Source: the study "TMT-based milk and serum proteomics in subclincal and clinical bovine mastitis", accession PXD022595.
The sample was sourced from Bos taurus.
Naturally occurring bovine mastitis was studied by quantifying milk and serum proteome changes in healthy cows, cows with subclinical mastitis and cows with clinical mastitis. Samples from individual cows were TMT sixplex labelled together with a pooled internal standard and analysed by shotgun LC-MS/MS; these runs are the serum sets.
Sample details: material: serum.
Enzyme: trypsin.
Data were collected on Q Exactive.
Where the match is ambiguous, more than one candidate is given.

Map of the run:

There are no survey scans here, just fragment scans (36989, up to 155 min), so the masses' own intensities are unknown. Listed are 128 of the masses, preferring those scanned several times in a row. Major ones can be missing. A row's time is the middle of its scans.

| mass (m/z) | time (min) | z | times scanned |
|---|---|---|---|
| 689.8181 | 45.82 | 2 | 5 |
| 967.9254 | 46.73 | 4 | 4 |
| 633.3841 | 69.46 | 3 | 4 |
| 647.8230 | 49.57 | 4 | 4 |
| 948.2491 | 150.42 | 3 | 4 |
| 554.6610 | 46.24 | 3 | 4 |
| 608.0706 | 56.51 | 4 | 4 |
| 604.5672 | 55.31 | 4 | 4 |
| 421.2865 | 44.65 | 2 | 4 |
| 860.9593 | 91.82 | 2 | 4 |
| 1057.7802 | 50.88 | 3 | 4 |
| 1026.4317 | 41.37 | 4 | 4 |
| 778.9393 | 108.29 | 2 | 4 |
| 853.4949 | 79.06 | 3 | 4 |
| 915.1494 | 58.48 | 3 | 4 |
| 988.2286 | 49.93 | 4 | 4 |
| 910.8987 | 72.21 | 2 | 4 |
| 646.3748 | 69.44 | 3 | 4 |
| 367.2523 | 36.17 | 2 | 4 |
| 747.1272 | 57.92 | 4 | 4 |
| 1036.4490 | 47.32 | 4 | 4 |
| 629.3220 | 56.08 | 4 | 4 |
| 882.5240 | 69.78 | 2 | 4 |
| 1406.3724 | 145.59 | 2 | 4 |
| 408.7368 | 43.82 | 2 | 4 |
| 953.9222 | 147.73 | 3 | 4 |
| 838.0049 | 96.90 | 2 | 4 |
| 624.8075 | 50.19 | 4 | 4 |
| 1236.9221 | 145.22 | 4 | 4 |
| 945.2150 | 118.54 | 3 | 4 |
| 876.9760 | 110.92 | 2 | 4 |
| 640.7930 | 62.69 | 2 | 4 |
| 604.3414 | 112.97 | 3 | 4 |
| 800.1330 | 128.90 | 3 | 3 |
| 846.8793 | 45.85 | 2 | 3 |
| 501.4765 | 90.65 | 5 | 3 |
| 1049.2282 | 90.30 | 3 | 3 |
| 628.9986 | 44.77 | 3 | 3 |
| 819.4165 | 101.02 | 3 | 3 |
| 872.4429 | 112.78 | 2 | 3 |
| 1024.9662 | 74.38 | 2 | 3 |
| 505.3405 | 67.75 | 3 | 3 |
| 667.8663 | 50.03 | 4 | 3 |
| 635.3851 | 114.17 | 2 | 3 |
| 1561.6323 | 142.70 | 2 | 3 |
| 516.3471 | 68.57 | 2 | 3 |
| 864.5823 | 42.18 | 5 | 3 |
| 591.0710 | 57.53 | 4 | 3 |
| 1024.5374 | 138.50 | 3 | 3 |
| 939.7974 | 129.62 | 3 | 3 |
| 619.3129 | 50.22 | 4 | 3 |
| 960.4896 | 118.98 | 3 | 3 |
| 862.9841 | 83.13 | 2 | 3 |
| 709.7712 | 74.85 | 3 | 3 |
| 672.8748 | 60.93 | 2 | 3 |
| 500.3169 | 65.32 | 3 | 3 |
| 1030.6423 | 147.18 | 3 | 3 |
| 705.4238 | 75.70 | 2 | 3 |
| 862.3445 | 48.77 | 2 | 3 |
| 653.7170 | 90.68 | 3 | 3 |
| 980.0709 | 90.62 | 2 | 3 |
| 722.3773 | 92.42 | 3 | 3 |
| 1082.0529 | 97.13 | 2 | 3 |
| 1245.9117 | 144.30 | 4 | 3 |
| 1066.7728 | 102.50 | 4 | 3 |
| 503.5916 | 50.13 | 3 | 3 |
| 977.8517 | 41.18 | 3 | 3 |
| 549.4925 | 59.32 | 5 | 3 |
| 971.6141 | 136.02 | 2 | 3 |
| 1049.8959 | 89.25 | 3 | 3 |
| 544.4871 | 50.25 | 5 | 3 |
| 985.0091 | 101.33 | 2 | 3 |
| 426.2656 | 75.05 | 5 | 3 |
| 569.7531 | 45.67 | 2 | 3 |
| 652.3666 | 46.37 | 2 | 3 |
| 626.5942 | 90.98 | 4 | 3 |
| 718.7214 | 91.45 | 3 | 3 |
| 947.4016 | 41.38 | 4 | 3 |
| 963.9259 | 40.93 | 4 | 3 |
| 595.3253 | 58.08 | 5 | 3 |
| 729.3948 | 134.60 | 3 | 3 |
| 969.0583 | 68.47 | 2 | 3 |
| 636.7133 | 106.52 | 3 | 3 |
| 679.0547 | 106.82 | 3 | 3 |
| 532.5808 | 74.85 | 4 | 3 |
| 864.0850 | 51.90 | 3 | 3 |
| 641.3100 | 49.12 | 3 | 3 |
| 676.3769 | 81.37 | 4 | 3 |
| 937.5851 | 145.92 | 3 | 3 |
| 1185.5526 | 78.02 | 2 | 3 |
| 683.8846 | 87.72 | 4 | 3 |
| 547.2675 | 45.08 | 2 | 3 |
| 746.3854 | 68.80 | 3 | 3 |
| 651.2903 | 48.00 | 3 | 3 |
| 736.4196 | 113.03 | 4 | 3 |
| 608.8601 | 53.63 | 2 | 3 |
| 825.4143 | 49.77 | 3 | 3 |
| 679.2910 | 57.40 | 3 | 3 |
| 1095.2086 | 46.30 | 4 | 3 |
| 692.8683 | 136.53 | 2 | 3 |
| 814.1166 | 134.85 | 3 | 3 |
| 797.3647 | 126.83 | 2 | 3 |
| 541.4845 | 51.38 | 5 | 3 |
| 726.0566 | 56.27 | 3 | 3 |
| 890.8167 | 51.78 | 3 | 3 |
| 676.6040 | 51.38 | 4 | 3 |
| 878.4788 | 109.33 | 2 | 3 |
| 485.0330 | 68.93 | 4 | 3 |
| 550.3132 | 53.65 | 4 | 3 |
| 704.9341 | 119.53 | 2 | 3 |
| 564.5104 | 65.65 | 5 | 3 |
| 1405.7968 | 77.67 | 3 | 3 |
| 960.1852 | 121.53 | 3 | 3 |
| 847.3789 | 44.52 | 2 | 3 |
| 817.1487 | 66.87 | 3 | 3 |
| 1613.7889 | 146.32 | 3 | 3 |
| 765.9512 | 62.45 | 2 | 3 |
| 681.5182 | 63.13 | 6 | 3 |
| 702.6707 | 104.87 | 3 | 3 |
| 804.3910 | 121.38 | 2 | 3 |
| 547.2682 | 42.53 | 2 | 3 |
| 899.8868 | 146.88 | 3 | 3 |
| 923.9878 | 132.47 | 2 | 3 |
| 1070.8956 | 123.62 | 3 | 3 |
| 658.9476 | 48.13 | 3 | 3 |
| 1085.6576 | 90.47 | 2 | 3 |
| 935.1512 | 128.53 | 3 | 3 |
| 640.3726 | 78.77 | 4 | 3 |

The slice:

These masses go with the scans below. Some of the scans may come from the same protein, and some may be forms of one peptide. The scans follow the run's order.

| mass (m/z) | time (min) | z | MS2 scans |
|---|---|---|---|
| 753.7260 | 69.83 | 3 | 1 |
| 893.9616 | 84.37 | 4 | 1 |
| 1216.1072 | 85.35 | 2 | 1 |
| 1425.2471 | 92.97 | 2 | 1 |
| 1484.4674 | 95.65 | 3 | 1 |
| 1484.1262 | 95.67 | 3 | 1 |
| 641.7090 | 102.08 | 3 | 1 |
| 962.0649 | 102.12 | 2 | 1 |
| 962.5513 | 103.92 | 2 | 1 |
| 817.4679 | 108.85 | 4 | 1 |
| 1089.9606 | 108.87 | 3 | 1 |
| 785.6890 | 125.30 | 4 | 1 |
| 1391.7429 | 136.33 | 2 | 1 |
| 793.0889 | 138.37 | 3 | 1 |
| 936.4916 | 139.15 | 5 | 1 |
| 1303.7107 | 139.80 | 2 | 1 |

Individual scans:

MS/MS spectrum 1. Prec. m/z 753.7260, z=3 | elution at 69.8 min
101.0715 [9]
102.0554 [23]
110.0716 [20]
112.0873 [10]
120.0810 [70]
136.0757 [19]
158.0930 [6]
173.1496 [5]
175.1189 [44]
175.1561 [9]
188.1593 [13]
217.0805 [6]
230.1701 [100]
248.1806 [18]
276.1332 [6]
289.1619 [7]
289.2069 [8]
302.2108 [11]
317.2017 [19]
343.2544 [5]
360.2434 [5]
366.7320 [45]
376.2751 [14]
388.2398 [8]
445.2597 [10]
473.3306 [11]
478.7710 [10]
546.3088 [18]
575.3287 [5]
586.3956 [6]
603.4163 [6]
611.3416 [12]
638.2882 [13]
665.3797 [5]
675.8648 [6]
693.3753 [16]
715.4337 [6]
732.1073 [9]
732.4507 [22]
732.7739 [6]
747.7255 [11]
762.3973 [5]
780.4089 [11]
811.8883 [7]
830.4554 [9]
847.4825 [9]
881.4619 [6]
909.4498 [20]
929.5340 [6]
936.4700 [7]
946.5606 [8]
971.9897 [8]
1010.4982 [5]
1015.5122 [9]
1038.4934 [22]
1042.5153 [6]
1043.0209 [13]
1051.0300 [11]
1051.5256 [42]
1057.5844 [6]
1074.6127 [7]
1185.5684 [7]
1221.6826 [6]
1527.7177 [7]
Fragment assignments:
y1 175.1189
y3 603.4163
y3(2+) 302.2108
y4 732.4507
y4(2+) 366.7320
y5 847.4825
y6 946.5606
y7 1074.6127
y8 1221.6826
y8(2+) 611.3416
y9(2+) 675.8648
y14(2+) 936.4700
y15(2+) 971.9897
b1 317.2017
b2 388.2398
b3 445.2597
b4 546.3088
b5 693.3753
b6 780.4089
b7 909.4498
b8 1038.4934
b9 1185.5684
b12 1527.7177
b15(2+) 1043.0209
y1-NH3 158.0930
y4-NH3 715.4337
y5-NH3 830.4554
y6-NH3 929.5340
y7-NH3 1057.5844
b6-H2O 762.3973
a1 289.2069
a2 360.2434
a5 665.3797
a7 881.4619
a8 1010.4982
parent-H2O(3+) 747.7255
int. SE 217.0805
int. FQ 276.1332
Imm-Q 101.0715
Imm-E 102.0554
Imm-R-NH3 112.0873
Imm-F 120.0810
whole tag 230.1701
Top hit: [TMT6plex]-SAGTFSEEFQVDEAK[TMT6plex]R
Chance of being right: 0.99
Source protein: Pregnancy zone protein (LOC506828, F1MJK3)

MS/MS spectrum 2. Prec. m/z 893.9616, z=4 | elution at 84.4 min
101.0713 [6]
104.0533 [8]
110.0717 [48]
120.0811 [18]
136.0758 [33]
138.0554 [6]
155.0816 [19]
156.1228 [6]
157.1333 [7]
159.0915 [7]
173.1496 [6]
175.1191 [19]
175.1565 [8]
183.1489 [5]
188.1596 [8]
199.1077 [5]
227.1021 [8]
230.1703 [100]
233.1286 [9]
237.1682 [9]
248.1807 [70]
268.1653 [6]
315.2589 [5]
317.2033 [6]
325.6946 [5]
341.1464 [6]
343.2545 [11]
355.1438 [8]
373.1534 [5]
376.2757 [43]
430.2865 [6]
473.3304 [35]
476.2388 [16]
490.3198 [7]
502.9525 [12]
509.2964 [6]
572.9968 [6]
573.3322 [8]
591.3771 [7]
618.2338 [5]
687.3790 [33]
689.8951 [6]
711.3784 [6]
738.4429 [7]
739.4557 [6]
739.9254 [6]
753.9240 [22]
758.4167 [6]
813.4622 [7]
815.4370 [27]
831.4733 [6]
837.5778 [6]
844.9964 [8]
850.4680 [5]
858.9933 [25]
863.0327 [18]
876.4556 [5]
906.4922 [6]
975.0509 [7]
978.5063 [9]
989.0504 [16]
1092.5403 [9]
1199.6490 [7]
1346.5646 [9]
Fragment assignments:
y1 175.1191
y7 687.3790
y8 758.4167
y9 815.4370
y10 978.5063
y11 1092.5403
b1 343.2545
b3 837.5778
b7(2+) 689.8951
b8(2+) 753.9240
b8(3+) 502.9525
b10(2+) 858.9933
b10(3+) 572.9968
b12(2+) 989.0504
a1 315.2589
int. PGL 268.1653
int. PGMS 373.1534
int. PGMSMN 618.2338
Imm-Q 101.0713
Imm-M 104.0533
Imm-H 110.0717
Imm-F 120.0811
Imm-Y 136.0758
whole tag 230.1703
b10(3+) 13C 573.3322
Top hit: [TMT6plex]-IHK[TMT6plex]PHFC[Carbamidomethyl]QPLPYPGMSMNYGAPGLASSR as its M+1 isotope
Chance of being right: 0.90
Source protein: Pregnancy zone protein (LOC506828, F1MJK3)

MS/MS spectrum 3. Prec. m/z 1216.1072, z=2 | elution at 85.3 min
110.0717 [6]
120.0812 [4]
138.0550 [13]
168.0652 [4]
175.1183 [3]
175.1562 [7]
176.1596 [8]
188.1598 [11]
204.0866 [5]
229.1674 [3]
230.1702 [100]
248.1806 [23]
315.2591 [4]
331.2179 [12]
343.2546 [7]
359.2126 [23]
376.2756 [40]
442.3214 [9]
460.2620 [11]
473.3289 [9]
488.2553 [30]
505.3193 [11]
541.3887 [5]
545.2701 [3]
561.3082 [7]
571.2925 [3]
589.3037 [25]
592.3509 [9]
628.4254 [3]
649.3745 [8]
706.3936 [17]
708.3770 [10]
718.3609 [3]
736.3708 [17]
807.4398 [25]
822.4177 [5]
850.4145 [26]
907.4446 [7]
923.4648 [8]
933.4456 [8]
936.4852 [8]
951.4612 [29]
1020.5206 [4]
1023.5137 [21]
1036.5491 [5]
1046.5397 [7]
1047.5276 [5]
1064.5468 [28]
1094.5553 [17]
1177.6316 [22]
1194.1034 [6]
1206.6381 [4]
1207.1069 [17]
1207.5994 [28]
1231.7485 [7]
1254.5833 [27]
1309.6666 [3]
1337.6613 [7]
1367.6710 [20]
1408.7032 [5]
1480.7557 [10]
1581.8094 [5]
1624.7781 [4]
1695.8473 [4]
Fragment assignments:
y1 376.2756
y2 505.3193
y3 592.3509
y4 649.3745
y5 706.3936
y6 807.4398
y7 936.4852
y8 1023.5137
y9 1094.5553
y10 1254.5833
y11 1367.6710
y12 1480.7557
y13 1581.8094
y14 1695.8473
b1 359.2126
b2 488.2553
b3 589.3037
b4 736.3708
b5 850.4145
b6 951.4612
b7 1064.5468
b8 1177.6316
b9 1337.6613
b10 1408.7032
b12 1624.7781
b3-H2O 571.2925
b4-H2O 718.3609
b6-H2O 933.4456
b7-H2O 1046.5397
b7-NH3 1047.5276
a1 331.2179
a2 460.2620
a3 561.3082
a4 708.3770
a5 822.4177
a6 923.4648
a7 1036.5491
a9 1309.6666
parent-H2O(2+) 1207.1069
parent-NH3(2+) 1207.5994
Imm-F 120.0812
whole tag 230.1702
Top hit: [TMT6plex]-EETFNTLLC[Carbamidomethyl]ASETGGSEK[TMT6plex]
Chance of being right: 0.99
Source protein: Pregnancy zone protein (LOC506828, F1MJK3)

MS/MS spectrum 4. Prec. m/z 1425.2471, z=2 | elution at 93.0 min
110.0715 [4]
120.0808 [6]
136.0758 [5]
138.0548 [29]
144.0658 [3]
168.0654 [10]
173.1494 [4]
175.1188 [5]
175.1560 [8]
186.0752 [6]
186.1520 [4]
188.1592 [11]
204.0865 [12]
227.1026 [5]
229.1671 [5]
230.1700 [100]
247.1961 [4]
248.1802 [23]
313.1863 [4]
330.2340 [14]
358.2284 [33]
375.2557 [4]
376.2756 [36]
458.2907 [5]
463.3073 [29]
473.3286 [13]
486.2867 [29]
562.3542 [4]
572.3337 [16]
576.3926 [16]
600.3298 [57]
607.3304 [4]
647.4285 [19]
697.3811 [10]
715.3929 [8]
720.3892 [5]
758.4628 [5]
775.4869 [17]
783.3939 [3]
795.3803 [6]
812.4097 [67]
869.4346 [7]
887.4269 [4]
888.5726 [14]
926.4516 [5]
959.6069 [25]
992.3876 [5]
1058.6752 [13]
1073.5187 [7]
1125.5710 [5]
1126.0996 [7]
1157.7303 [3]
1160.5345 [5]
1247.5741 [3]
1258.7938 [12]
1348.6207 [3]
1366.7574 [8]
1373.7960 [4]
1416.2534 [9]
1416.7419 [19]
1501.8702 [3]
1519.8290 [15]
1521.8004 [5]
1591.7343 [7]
Fragment assignments:
y1 376.2756
y2 463.3073
y3 576.3926
y4 647.4285
y5 775.4869
y6 888.5726
y7 959.6069
y8 1058.6752
y10 1258.7938
y12 1501.8702
b1 358.2284
b2 486.2867
b3 600.3298
b4 697.3811
b5 812.4097
b6 869.4346
b7 926.4516
b8 1073.5187
b10 1247.5741
b11 1348.6207
y5-NH3 758.4628
b5-NH3 795.3803
a1 330.2340
a2 458.2907
a3 572.3337
parent-H2O(2+) 1416.2534
parent-NH3(2+) 1416.7419
int. ALQ 313.1863
Imm-F 120.0808
whole tag 230.1700
Top hit: [TMT6plex]-QQNPN[Deamidated]GGFSSTQDTVVALQALSK[TMT6plex]
Chance of being right: 0.99
Source protein: Pregnancy zone protein (LOC506828, F1MJK3)

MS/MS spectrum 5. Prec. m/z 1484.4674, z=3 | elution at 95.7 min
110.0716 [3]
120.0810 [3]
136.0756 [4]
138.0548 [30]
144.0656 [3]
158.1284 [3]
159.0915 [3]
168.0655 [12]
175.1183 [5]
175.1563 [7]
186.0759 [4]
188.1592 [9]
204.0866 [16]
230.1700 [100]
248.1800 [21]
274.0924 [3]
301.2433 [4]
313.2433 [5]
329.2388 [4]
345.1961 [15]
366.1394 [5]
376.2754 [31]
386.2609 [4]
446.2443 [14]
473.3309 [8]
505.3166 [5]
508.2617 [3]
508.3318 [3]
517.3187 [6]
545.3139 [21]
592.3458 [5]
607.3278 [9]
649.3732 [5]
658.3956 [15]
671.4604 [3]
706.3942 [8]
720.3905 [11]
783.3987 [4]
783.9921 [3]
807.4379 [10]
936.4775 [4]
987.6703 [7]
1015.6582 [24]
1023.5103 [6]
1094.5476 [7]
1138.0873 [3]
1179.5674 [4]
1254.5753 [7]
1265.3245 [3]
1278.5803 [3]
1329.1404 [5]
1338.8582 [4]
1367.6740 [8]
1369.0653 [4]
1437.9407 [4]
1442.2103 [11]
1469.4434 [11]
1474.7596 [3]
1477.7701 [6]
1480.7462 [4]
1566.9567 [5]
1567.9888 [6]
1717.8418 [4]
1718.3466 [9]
Fragment assignments:
y1 376.2754
y2 505.3166
y3 592.3458
y4 649.3732
y5 706.3942
y6 807.4379
y7 936.4775
y8 1023.5103
y9 1094.5476
y10 1254.5753
y11 1367.6740
y12 1480.7462
y19(2+) 1179.5674
y22(2+) 1329.1404
y24(2+) 1442.2103
y29(2+) 1717.8418
y33(3+) 1369.0653
b1 345.1961
b2 446.2443
b3 545.3139
b4 658.3956
b5 1015.6582
b5(2+) 508.3318
b8 1338.8582
b9 1437.9407
b10 1566.9567
b10(2+) 783.9921
a3 517.3187
parent-H2O(3+) 1477.7701
int. TVIK[TMT6plex] 671.4604
Imm-F 120.0810
whole tag 230.1700
y29(2+) 13C 1718.3466
Top hit: [TMT6plex]-DTVIK[TMT6plex]PLLVEPEGIEREETFNTLLC[Carbamidomethyl]ASETGGSEK[TMT6plex] as its M+2 isotope
Chance of being right: 0.98
Source protein: Pregnancy zone protein (LOC506828, F1MJK3)

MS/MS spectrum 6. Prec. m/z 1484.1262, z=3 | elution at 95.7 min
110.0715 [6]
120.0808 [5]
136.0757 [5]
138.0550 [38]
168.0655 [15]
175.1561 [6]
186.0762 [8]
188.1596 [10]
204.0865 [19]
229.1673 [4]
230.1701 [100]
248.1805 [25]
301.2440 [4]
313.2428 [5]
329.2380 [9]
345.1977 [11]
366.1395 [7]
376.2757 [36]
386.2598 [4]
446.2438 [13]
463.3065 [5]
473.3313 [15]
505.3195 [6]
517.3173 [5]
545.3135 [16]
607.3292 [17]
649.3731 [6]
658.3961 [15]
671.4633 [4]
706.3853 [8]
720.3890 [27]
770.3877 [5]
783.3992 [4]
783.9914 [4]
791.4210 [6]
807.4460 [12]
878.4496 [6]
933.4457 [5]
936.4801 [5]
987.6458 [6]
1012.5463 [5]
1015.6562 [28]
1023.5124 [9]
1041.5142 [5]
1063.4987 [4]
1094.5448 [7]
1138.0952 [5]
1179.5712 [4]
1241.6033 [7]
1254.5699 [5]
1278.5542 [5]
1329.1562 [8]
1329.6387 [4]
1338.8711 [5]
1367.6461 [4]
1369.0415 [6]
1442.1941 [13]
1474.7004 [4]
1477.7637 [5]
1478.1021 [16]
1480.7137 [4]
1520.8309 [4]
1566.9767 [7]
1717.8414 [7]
Fragment assignments:
y1 376.2757
y2 505.3195
y4 649.3731
y5 706.3853
y6 807.4460
y7 936.4801
y8 1023.5124
y9 1094.5448
y10 1254.5699
y11 1367.6461
y19(2+) 1179.5712
y22(2+) 1329.1562
y24(2+) 1442.1941
y29(2+) 1717.8414
b1 345.1977
b2 446.2438
b3 545.3135
b4 658.3961
b5 1015.6562
b8 1338.8711
b10 1566.9767
b10(2+) 783.9914
a3 517.3173
parent-H2O(3+) 1477.7637
parent-NH3(3+) 1478.1021
int. TVIK[TMT6plex] 671.4633
Imm-F 120.0808
whole tag 230.1701
Top hit: [TMT6plex]-DTVIK[TMT6plex]PLLVEPEGIEREETFNTLLC[Carbamidomethyl]ASETGGSEK[TMT6plex] as its M+1 isotope
Chance of being right: 0.98
Source protein: Pregnancy zone protein (LOC506828, F1MJK3)

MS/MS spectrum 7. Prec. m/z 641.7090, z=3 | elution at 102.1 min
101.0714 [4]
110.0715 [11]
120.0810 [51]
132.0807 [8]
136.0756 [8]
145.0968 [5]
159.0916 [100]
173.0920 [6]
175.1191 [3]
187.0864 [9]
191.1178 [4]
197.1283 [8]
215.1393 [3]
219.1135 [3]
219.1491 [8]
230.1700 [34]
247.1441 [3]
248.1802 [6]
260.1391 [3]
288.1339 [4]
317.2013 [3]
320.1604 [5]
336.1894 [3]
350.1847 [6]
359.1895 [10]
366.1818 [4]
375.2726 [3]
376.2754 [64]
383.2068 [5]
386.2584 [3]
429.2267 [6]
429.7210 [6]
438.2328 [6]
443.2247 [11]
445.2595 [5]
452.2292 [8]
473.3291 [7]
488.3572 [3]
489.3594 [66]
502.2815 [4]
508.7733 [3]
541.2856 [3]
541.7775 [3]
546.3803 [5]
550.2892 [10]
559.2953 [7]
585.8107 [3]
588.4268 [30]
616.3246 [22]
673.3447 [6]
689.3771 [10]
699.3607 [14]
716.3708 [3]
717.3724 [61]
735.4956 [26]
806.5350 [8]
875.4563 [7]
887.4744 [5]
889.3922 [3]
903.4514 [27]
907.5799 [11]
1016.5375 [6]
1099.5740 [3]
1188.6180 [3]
Fragment assignments:
y1 376.2754
y2 489.3594
y3 588.4268
y4 735.4956
y5 806.5350
y6 907.5799
b1 317.2013
b2 445.2595
b3 502.2815
b4 616.3246
b5 717.3724
b6 903.4514
b7 1016.5375
b9 1188.6180
b5-H2O 699.3607
b8-H2O 1099.5740
a5 689.3771
a6 875.4563
int. TA-CO 145.0968
int. TA 173.0920
int. AF-CO 191.1178
int. LT-H2O 197.1283
int. LT 215.1393
int. AF 219.1135
int. FV-CO 219.1491
int. FV 247.1441
int. TW-CO 260.1391
int. TW 288.1339
int. TAF 320.1604
Imm-Q 101.0714
Imm-F 120.0810
Imm-W 159.0916
whole tag 230.1700
Top hit: [TMT6plex]-SQGNTWLTAFVLK[TMT6plex]
Chance of being right: 0.99
Source protein: Pregnancy zone protein (LOC506828, F1MJK3)

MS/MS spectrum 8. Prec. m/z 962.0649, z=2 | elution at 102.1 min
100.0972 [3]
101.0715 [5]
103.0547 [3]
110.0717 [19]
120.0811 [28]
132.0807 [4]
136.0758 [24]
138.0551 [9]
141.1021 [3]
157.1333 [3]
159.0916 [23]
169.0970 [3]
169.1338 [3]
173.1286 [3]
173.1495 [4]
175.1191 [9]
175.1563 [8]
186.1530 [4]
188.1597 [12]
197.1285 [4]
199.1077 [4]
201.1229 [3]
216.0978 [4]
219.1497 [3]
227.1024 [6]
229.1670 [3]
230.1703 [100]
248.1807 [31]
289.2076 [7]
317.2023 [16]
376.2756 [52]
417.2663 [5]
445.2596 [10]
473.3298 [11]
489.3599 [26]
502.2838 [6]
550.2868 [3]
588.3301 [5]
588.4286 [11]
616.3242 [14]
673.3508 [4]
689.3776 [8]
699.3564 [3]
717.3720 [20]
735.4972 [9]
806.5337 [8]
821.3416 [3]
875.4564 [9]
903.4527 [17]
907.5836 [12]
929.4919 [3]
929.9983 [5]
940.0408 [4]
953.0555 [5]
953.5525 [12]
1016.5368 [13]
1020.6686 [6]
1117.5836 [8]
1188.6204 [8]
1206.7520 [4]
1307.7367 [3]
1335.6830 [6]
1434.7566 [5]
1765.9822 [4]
Same neutral mass as scan 7, at another charge and at about the same time. Recurring here: scan 7's b7, b9, y1, y2, y3, y4, y5 and y6.
Fragment assignments:
y1 376.2756
y2 489.3599
y3 588.4286
y4 735.4972
y5 806.5337
y6 907.5836
y7 1020.6686
y8 1206.7520
b1 317.2023
b2 445.2596
b3 502.2838
b4 616.3242
b5 717.3720
b6 903.4527
b7 1016.5368
b8 1117.5836
b9 1188.6204
b10 1335.6830
b11 1434.7566
b5-H2O 699.3564
a1 289.2076
a2 417.2663
a4 588.3301
a5 689.3776
a6 875.4564
parent-H2O(2+) 953.0555
parent-NH3(2+) 953.5525
int. NT 216.0978
Imm-Q 101.0715
Imm-F 120.0811
Imm-W 159.0916
whole tag 230.1703
Top hit: [TMT6plex]-SQGNTWLTAFVLK[TMT6plex]
Chance of being right: 0.90
Source protein: Pregnancy zone protein (LOC506828, F1MJK3)

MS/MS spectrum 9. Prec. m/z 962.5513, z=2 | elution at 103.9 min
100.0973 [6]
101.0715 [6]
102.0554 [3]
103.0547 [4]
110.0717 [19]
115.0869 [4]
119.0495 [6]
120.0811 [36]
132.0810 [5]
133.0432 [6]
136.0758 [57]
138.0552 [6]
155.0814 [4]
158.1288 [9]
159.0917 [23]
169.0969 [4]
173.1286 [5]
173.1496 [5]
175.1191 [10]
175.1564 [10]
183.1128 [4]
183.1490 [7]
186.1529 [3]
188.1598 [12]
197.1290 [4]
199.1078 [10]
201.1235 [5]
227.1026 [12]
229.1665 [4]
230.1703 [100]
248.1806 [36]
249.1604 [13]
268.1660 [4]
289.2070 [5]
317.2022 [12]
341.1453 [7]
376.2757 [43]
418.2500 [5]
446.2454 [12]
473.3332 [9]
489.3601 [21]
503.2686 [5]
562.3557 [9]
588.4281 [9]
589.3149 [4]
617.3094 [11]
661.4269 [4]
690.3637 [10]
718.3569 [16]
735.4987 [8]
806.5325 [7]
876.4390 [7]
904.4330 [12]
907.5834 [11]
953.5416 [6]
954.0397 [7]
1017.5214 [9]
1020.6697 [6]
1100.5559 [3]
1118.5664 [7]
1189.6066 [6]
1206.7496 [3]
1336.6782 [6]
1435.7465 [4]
Relative to scan 8, this peptide measures about 0.97 Da heavier. Shared peaks include scan 8's y1, y2, y3, y4, y5, y6, y7 and y8. Shifted by that mass: that scan's b3 to 503.2686, b4 to 617.3094, b5 to 718.3569, b6 to 904.4330, b7 to 1017.5214.
Fragment assignments:
y1 376.2757
y2 489.3601
y3 588.4281
y4 735.4987
y5 806.5325
y6 907.5834
y7 1020.6697
y8 1206.7496
b1 317.2022
b2 446.2454
b3 503.2686
b4 617.3094
b5 718.3569
b6 904.4330
b7 1017.5214
b8 1118.5664
b9 1189.6066
b10 1336.6782
b11 1435.7465
b8-H2O 1100.5559
a1 289.2070
a2 418.2500
a4 589.3149
a5 690.3637
a6 876.4390
parent-H2O(2+) 953.5416
parent-NH3(2+) 954.0397
Imm-F 120.0811
Imm-W 159.0917
whole tag 230.1703
Top hit: [TMT6plex]-SQ[Deamidated]GNTWLTAFVLK[TMT6plex]
Chance of being right: 0.98
Source protein: Pregnancy zone protein (LOC506828, F1MJK3)

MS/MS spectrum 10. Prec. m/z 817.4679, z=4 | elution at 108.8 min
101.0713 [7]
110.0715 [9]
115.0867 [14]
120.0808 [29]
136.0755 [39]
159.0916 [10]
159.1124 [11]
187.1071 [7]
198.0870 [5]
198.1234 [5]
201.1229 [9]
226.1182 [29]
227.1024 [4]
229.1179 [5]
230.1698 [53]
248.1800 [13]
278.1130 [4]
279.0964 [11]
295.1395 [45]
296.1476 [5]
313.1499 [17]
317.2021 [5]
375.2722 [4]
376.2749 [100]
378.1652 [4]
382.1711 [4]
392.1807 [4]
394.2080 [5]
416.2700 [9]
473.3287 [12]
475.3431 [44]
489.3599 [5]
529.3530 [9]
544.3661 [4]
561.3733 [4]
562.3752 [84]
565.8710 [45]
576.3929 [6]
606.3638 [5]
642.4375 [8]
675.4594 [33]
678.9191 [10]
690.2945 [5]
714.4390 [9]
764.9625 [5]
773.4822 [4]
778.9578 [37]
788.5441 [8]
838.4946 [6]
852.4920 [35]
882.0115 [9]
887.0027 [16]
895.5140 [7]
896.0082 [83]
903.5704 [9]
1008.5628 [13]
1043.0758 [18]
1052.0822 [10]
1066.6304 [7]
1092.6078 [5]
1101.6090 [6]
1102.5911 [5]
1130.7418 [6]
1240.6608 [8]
Fragment assignments:
y1 376.2749
y2 475.3431
y3 562.3752
y4 675.4594
y5 788.5441
b1 317.2021
b2 416.2700
b3 529.3530
b4 642.4375
b5 773.4822
b6 1130.7418
b6(2+) 565.8710
b8(2+) 678.9191
b9(2+) 714.4390
b10(2+) 778.9578
b11(2+) 852.4920
b12(2+) 896.0082
b14(2+) 1008.5628
b15(2+) 1052.0822
b16(2+) 1101.6090
y3-H2O 544.3661
b12-H2O(2+) 887.0027
b15-H2O(2+) 1043.0758
b16-H2O(2+) 1092.6078
int. SV-CO 159.1124
int. SV 187.1071
int. PQ-CO 198.1234
int. LS 201.1229
int. PQ 226.1182
int. PE 227.1024
int. YN 278.1130
int. SPQ-H2O 295.1395
int. SPQ 313.1499
Imm-Q 101.0713
Imm-F 120.0808
Imm-Y 136.0755
whole tag 230.1698
Top hit: [TMT6plex]-SVLLMK[TMT6plex]PEAEFSPQSVYNLLSVK[TMT6plex]
Chance of being right: 0.90
Source protein: Pregnancy zone protein (LOC506828, F1MJK3)

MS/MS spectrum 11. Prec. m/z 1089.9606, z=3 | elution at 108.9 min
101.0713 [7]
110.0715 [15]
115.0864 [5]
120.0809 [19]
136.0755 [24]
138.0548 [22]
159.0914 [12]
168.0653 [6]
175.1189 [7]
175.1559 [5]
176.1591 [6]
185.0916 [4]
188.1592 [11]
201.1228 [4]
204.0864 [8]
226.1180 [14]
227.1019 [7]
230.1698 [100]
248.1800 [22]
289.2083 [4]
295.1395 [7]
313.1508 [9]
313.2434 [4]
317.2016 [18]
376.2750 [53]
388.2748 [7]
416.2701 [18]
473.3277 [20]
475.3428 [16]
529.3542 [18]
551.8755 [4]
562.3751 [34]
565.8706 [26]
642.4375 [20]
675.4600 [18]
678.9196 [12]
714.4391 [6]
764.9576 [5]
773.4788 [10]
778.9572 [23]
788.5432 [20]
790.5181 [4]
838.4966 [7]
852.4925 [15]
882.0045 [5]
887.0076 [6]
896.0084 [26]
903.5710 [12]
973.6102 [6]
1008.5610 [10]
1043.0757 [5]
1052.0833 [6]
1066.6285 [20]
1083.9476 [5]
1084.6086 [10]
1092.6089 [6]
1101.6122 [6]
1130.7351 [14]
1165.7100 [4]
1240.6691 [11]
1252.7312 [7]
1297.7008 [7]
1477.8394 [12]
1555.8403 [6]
Against scan 10, the neutral mass is about 1.02 Da heavier. Recurring here: that scan's b14(2+), b15(2+), b16(2+), y1, y2, y3, y4 and y5.
Fragment assignments:
y1 376.2750
y2 475.3428
y3 562.3751
y4 675.4600
y5 788.5432
y6 903.5710
y7 1066.6285
y8 1165.7100
y9 1252.7312
y11 1477.8394
b1 317.2016
b2 416.2701
b3 529.3542
b4 642.4375
b5 773.4788
b6 1130.7351
b6(2+) 565.8706
b8(2+) 678.9196
b9(2+) 714.4391
b10(2+) 778.9572
b11(2+) 852.4925
b12(2+) 896.0084
b14(2+) 1008.5610
b15(2+) 1052.0833
b16(2+) 1101.6122
b18(2+) 1240.6691
b12-H2O(2+) 887.0076
b15-H2O(2+) 1043.0757
b16-H2O(2+) 1092.6089
a1 289.2083
a2 388.2748
parent-H2O(3+) 1083.9476
int. SP 185.0916
int. LS 201.1228
int. PQ 226.1180
int. PE 227.1019
int. SPQ-H2O 295.1395
int. SPQ 313.1508
Imm-Q 101.0713
Imm-F 120.0809
Imm-Y 136.0755
whole tag 230.1698
Top hit: [TMT6plex]-SVLLMK[TMT6plex]PEAEFSPQSVYN[Deamidated]LLSVK[TMT6plex]
Chance of being right: 0.99
Source protein: Pregnancy zone protein (LOC506828, F1MJK3)

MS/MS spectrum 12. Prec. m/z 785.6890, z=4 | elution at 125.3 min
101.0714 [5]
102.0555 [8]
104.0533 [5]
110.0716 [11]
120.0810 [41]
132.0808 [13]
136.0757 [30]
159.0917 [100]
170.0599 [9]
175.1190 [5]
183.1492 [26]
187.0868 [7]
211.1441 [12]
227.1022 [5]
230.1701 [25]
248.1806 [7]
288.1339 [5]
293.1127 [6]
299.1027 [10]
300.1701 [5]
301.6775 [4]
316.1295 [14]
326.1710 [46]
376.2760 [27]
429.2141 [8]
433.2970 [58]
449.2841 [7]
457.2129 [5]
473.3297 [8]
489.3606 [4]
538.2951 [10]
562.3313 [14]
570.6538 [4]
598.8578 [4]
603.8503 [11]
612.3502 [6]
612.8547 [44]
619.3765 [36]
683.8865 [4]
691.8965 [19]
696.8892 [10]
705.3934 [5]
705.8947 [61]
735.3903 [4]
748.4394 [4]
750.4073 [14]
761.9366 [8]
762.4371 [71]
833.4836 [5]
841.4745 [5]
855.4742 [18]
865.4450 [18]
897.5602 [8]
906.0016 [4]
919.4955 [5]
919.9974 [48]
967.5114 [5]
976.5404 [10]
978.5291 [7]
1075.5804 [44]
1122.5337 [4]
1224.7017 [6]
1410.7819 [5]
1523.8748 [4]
Fragment assignments:
y1 376.2760
y2 433.2970
y3 619.3765
y5 865.4450
y6 978.5291
y7 1075.5804
y7(2+) 538.2951
b3 897.5602
b3(2+) 449.2841
b5(2+) 562.3313
b6 1224.7017
b6(2+) 612.8547
b7 1410.7819
b7(2+) 705.8947
b8 1523.8748
b8(2+) 762.4371
b9(2+) 855.4742
b10(2+) 919.9974
b11(2+) 976.5404
y3-NH3(2+) 301.6775
b6-H2O(2+) 603.8503
b7-H2O(2+) 696.8892
int. IP-CO 183.1492
int. IP 211.1441
int. PE 227.1022
int. TW 288.1339
int. WI 300.1701
int. WE 316.1295
int. PLD 326.1710
int. IWE 429.2141
int. PLDM 457.2129
Imm-E 102.0555
Imm-M 104.0533
Imm-F 120.0810
Imm-Y 136.0757
Imm-W 159.0917
whole tag 230.1701
Top hit: [TMT6plex]-K[TMT6plex]YFPETWIWELIPLDMWGK[TMT6plex]
Chance of being right: 0.99
Source protein: Pregnancy zone protein (LOC506828, F1MJK3)

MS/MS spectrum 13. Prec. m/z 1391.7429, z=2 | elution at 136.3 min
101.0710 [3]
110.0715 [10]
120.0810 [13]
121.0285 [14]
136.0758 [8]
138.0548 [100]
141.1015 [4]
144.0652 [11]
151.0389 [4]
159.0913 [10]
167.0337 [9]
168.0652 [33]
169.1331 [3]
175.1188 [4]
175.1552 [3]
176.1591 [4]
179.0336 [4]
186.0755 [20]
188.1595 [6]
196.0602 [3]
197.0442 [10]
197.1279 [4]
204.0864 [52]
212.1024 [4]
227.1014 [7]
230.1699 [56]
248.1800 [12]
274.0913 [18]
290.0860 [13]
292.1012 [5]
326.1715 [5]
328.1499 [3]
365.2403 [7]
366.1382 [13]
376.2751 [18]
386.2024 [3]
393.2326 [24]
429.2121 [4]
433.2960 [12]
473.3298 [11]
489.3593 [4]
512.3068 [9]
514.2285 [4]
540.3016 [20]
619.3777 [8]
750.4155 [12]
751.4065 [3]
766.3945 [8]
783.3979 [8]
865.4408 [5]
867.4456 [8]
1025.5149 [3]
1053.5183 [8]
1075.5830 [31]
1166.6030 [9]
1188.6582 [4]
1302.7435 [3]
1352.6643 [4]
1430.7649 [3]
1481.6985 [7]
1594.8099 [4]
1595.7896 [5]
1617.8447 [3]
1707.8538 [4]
Against scan 12, this peptide measures about 357.26 Da lighter. The peaks in common include scan 12's y1, y2, y3, y5 and y7. Moved by the same mass: that scan's b3 to 540.3016 (b2 here), b6 to 867.4456 (b5 here), b7 to 1053.5183 (b6 here), b8 to 1166.6030 (b7 here).
Fragment assignments:
y1 376.2751
y2 433.2960
y3 619.3777
y4 750.4155
y5 865.4408
y7 1075.5830
y8 1188.6582
b1 393.2326
b2 540.3016
b4 766.3945
b5 867.4456
b6 1053.5183
b7 1166.6030
b10 1594.8099
a1 365.2403
a2 512.3068
int. PLD 326.1715
int. PET 328.1499
int. IWE 429.2121
int. PETW 514.2285
Imm-F 120.0810
Imm-Y 136.0758
Imm-W 159.0913
whole tag 230.1699
Top hit: [TMT6plex]-YFPETWIWELIPLDMWGK[TMT6plex]
Chance of being right: 0.99
Source protein: Pregnancy zone protein (LOC506828, F1MJK3)

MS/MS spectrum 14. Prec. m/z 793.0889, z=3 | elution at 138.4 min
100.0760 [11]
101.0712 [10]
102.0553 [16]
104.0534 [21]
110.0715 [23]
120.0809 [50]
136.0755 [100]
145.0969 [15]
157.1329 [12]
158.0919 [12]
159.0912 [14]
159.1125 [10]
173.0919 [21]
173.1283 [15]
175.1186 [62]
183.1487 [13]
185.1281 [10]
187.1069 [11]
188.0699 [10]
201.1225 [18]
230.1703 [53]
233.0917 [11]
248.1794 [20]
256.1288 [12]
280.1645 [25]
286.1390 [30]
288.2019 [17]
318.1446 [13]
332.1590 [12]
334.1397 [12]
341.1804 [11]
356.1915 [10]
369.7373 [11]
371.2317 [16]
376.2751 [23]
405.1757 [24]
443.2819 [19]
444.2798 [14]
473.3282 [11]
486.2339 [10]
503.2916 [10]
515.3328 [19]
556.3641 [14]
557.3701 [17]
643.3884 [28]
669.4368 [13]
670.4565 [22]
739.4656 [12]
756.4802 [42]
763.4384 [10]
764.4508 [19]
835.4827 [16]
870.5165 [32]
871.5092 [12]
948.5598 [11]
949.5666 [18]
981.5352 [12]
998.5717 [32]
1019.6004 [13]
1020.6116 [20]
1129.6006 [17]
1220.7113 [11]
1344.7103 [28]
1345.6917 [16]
Fragment assignments:
y1 175.1186
y2 288.2019
y4 515.3328
y5 643.3884
y6 756.4802
y7 870.5165
y8 998.5717
y9 1129.6006
y12 1344.7103
b2 173.0919
y1-NH3 158.0919
y8-NH3 981.5352
b3-H2O 318.1446
b4-H2O 405.1757
a2 145.0969
int. LGD 286.1390
int. QNL 356.1915
int. ILGS 371.2317
Imm-Q 101.0712
Imm-M 104.0534
Imm-Y 136.0755
Top hit: ATYSVLGDILGSAMQNLQNLLR
Chance of being right: 0.90
Source protein: Pregnancy zone protein (LOC506828, F1MJK3)

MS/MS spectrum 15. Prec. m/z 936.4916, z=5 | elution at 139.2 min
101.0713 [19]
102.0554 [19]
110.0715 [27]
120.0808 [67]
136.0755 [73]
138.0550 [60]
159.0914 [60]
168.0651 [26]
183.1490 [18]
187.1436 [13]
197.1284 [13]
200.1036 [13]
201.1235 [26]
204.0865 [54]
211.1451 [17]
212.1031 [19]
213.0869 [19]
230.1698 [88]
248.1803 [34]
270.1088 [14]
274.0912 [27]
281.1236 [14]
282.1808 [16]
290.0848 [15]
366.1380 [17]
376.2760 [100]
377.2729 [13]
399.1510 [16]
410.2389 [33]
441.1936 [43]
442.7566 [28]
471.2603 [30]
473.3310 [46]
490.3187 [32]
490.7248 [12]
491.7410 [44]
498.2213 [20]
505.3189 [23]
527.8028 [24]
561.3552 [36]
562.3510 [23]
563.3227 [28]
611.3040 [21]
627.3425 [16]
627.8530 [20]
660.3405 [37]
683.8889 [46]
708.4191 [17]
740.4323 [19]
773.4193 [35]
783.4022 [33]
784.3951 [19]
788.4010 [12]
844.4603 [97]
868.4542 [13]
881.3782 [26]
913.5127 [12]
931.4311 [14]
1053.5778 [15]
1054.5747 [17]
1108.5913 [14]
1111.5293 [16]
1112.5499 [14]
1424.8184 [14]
Fragment assignments:
y1 376.2760
y2 490.3187
y3 561.3552
y4 708.4191
y5 868.4542
y7 1111.5293
b4 660.3405
b5 773.4193
b6 844.4603
int. PN[Deamidated]G 270.1088
int. IAP 282.1808
int. PN[Deamidated]GE 399.1510
int. PIAQ 410.2389
int. PN[Deamidated]GEV 498.2213
int. PN[Deamidated]GEVI 611.3040
Imm-Q 101.0713
Imm-E 102.0554
Imm-F 120.0808
Imm-Y 136.0755
whole tag 230.1698
Top hit: [TMT6plex]-VESDIAPIAQLLVYTILPN[Deamidated]GEVIADTEELDIENC[Carbamidomethyl]FANK[TMT6plex] as its M+2 isotope
Chance of being right: 0.55
Also possible: another sequence or form, 0.45
Source protein: Pregnancy zone protein (LOC506828, F1MJK3), if the peptide is right

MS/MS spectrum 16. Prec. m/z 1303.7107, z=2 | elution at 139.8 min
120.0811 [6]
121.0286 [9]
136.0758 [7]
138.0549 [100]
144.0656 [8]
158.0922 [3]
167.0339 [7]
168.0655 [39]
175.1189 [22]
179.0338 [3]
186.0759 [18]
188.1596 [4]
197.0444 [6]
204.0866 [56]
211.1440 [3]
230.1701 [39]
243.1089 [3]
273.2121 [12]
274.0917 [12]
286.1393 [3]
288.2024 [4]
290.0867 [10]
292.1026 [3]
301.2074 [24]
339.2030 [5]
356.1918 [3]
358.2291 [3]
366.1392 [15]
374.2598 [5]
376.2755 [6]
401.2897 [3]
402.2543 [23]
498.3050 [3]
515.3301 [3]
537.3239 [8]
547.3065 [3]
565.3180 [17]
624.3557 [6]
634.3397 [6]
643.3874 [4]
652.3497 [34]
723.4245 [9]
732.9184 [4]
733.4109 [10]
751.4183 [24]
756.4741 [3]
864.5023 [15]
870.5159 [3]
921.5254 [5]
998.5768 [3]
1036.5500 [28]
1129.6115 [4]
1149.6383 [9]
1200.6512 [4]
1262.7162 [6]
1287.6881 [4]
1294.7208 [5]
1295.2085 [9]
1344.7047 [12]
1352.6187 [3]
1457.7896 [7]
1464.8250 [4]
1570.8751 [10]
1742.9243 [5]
Relative to scan 14, this peptide measures about 229.16 Da heavier. Shared peaks include that scan's y2, y4, y5, y6, y7, y8, y9 and y12. Shifted by that mass: that scan's b2 to 402.2543.
Fragment assignments:
y1 175.1189
y2 288.2024
y3 401.2897
y4 515.3301
y5 643.3874
y6 756.4741
y7 870.5159
y8 998.5768
y9 1129.6115
y10 1200.6512
y11 1287.6881
y12 1344.7047
y13 1457.7896
y14 1570.8751
y16 1742.9243
b1 301.2074
b2 402.2543
b3 565.3180
b4 652.3497
b5 751.4183
b6 864.5023
b7 921.5254
b8 1036.5500
b9 1149.6383
b10 1262.7162
y1-NH3 158.0922
y4-NH3 498.3050
b3-H2O 547.3065
b4-H2O 634.3397
b5-H2O 733.4109
a1 273.2121
a2 374.2598
a3 537.3239
a4 624.3557
a5 723.4245
parent-NH3(2+) 1295.2085
int. QN 243.1089
int. LGD 286.1393
int. QNL 356.1918
Imm-Y 136.0758
whole tag 230.1701
Top hit: [TMT6plex]-ATYSVLGDILGSAMQNLQNLLR
Chance of being right: 0.99
Source protein: Pregnancy zone protein (LOC506828, F1MJK3)

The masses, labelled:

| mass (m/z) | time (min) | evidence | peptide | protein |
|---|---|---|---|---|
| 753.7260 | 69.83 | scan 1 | [TMT6plex]-SAGTFSEEFQVDEAK[TMT6plex]R | Pregnancy zone protein (F1MJK3) |
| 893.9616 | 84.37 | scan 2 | [TMT6plex]-IHK[TMT6plex]PHFC[Carbamidomethyl]QPLPYPGMSMNYGAPGLASSR as its M+1 isotope | Pregnancy zone protein (F1MJK3) |
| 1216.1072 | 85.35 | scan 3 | [TMT6plex]-EETFNTLLC[Carbamidomethyl]ASETGGSEK[TMT6plex] | Pregnancy zone protein (F1MJK3) |
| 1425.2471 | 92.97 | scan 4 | [TMT6plex]-QQNPN[Deamidated]GGFSSTQDTVVALQALSK[TMT6plex] | Pregnancy zone protein (F1MJK3) |
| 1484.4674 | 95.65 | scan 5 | [TMT6plex]-DTVIK[TMT6plex]PLLVEPEGIEREETFNTLLC[Carbamidomethyl]ASETGGSEK[TMT6plex] as its M+2 isotope | Pregnancy zone protein (F1MJK3) |
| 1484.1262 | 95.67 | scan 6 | [TMT6plex]-DTVIK[TMT6plex]PLLVEPEGIEREETFNTLLC[Carbamidomethyl]ASETGGSEK[TMT6plex] as its M+1 isotope | Pregnancy zone protein (F1MJK3) |
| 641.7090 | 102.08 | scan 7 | [TMT6plex]-SQGNTWLTAFVLK[TMT6plex] | Pregnancy zone protein (F1MJK3) |
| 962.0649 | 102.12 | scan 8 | [TMT6plex]-SQGNTWLTAFVLK[TMT6plex] | Pregnancy zone protein (F1MJK3) |
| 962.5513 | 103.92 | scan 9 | [TMT6plex]-SQ[Deamidated]GNTWLTAFVLK[TMT6plex] | Pregnancy zone protein (F1MJK3) |
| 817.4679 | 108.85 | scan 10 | [TMT6plex]-SVLLMK[TMT6plex]PEAEFSPQSVYNLLSVK[TMT6plex] | Pregnancy zone protein (F1MJK3) |
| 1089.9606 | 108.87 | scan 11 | [TMT6plex]-SVLLMK[TMT6plex]PEAEFSPQSVYN[Deamidated]LLSVK[TMT6plex] | Pregnancy zone protein (F1MJK3) |
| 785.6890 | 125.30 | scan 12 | [TMT6plex]-K[TMT6plex]YFPETWIWELIPLDMWGK[TMT6plex] | Pregnancy zone protein (F1MJK3) |
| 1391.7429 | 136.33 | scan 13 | [TMT6plex]-YFPETWIWELIPLDMWGK[TMT6plex] | Pregnancy zone protein (F1MJK3) |
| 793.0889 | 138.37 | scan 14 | ATYSVLGDILGSAMQNLQNLLR | Pregnancy zone protein (F1MJK3) |
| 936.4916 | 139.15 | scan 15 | [TMT6plex]-VESDIAPIAQLLVYTILPN[Deamidated]GEVIADTEELDIENC[Carbamidomethyl]FANK[TMT6plex] as its M+2 isotope (uncertain) | Pregnancy zone protein (F1MJK3), if the peptide is right |
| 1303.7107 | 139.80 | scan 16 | [TMT6plex]-ATYSVLGDILGSAMQNLQNLLR | Pregnancy zone protein (F1MJK3) |

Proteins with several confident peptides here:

- Scans 1, 2, 3, 4, 5, 6, 7, 8, 9, 10, 11, 12, 13, 14 and 16: 10 peptides of Pregnancy zone protein (LOC506828, F1MJK3). These scans cover residues 599-621, 680-707, 748-766, 912-945, 961-982, 1050-1062, 1255-1277 and 1296-1311 of its 1491 residues. Scan 15 may belong here too.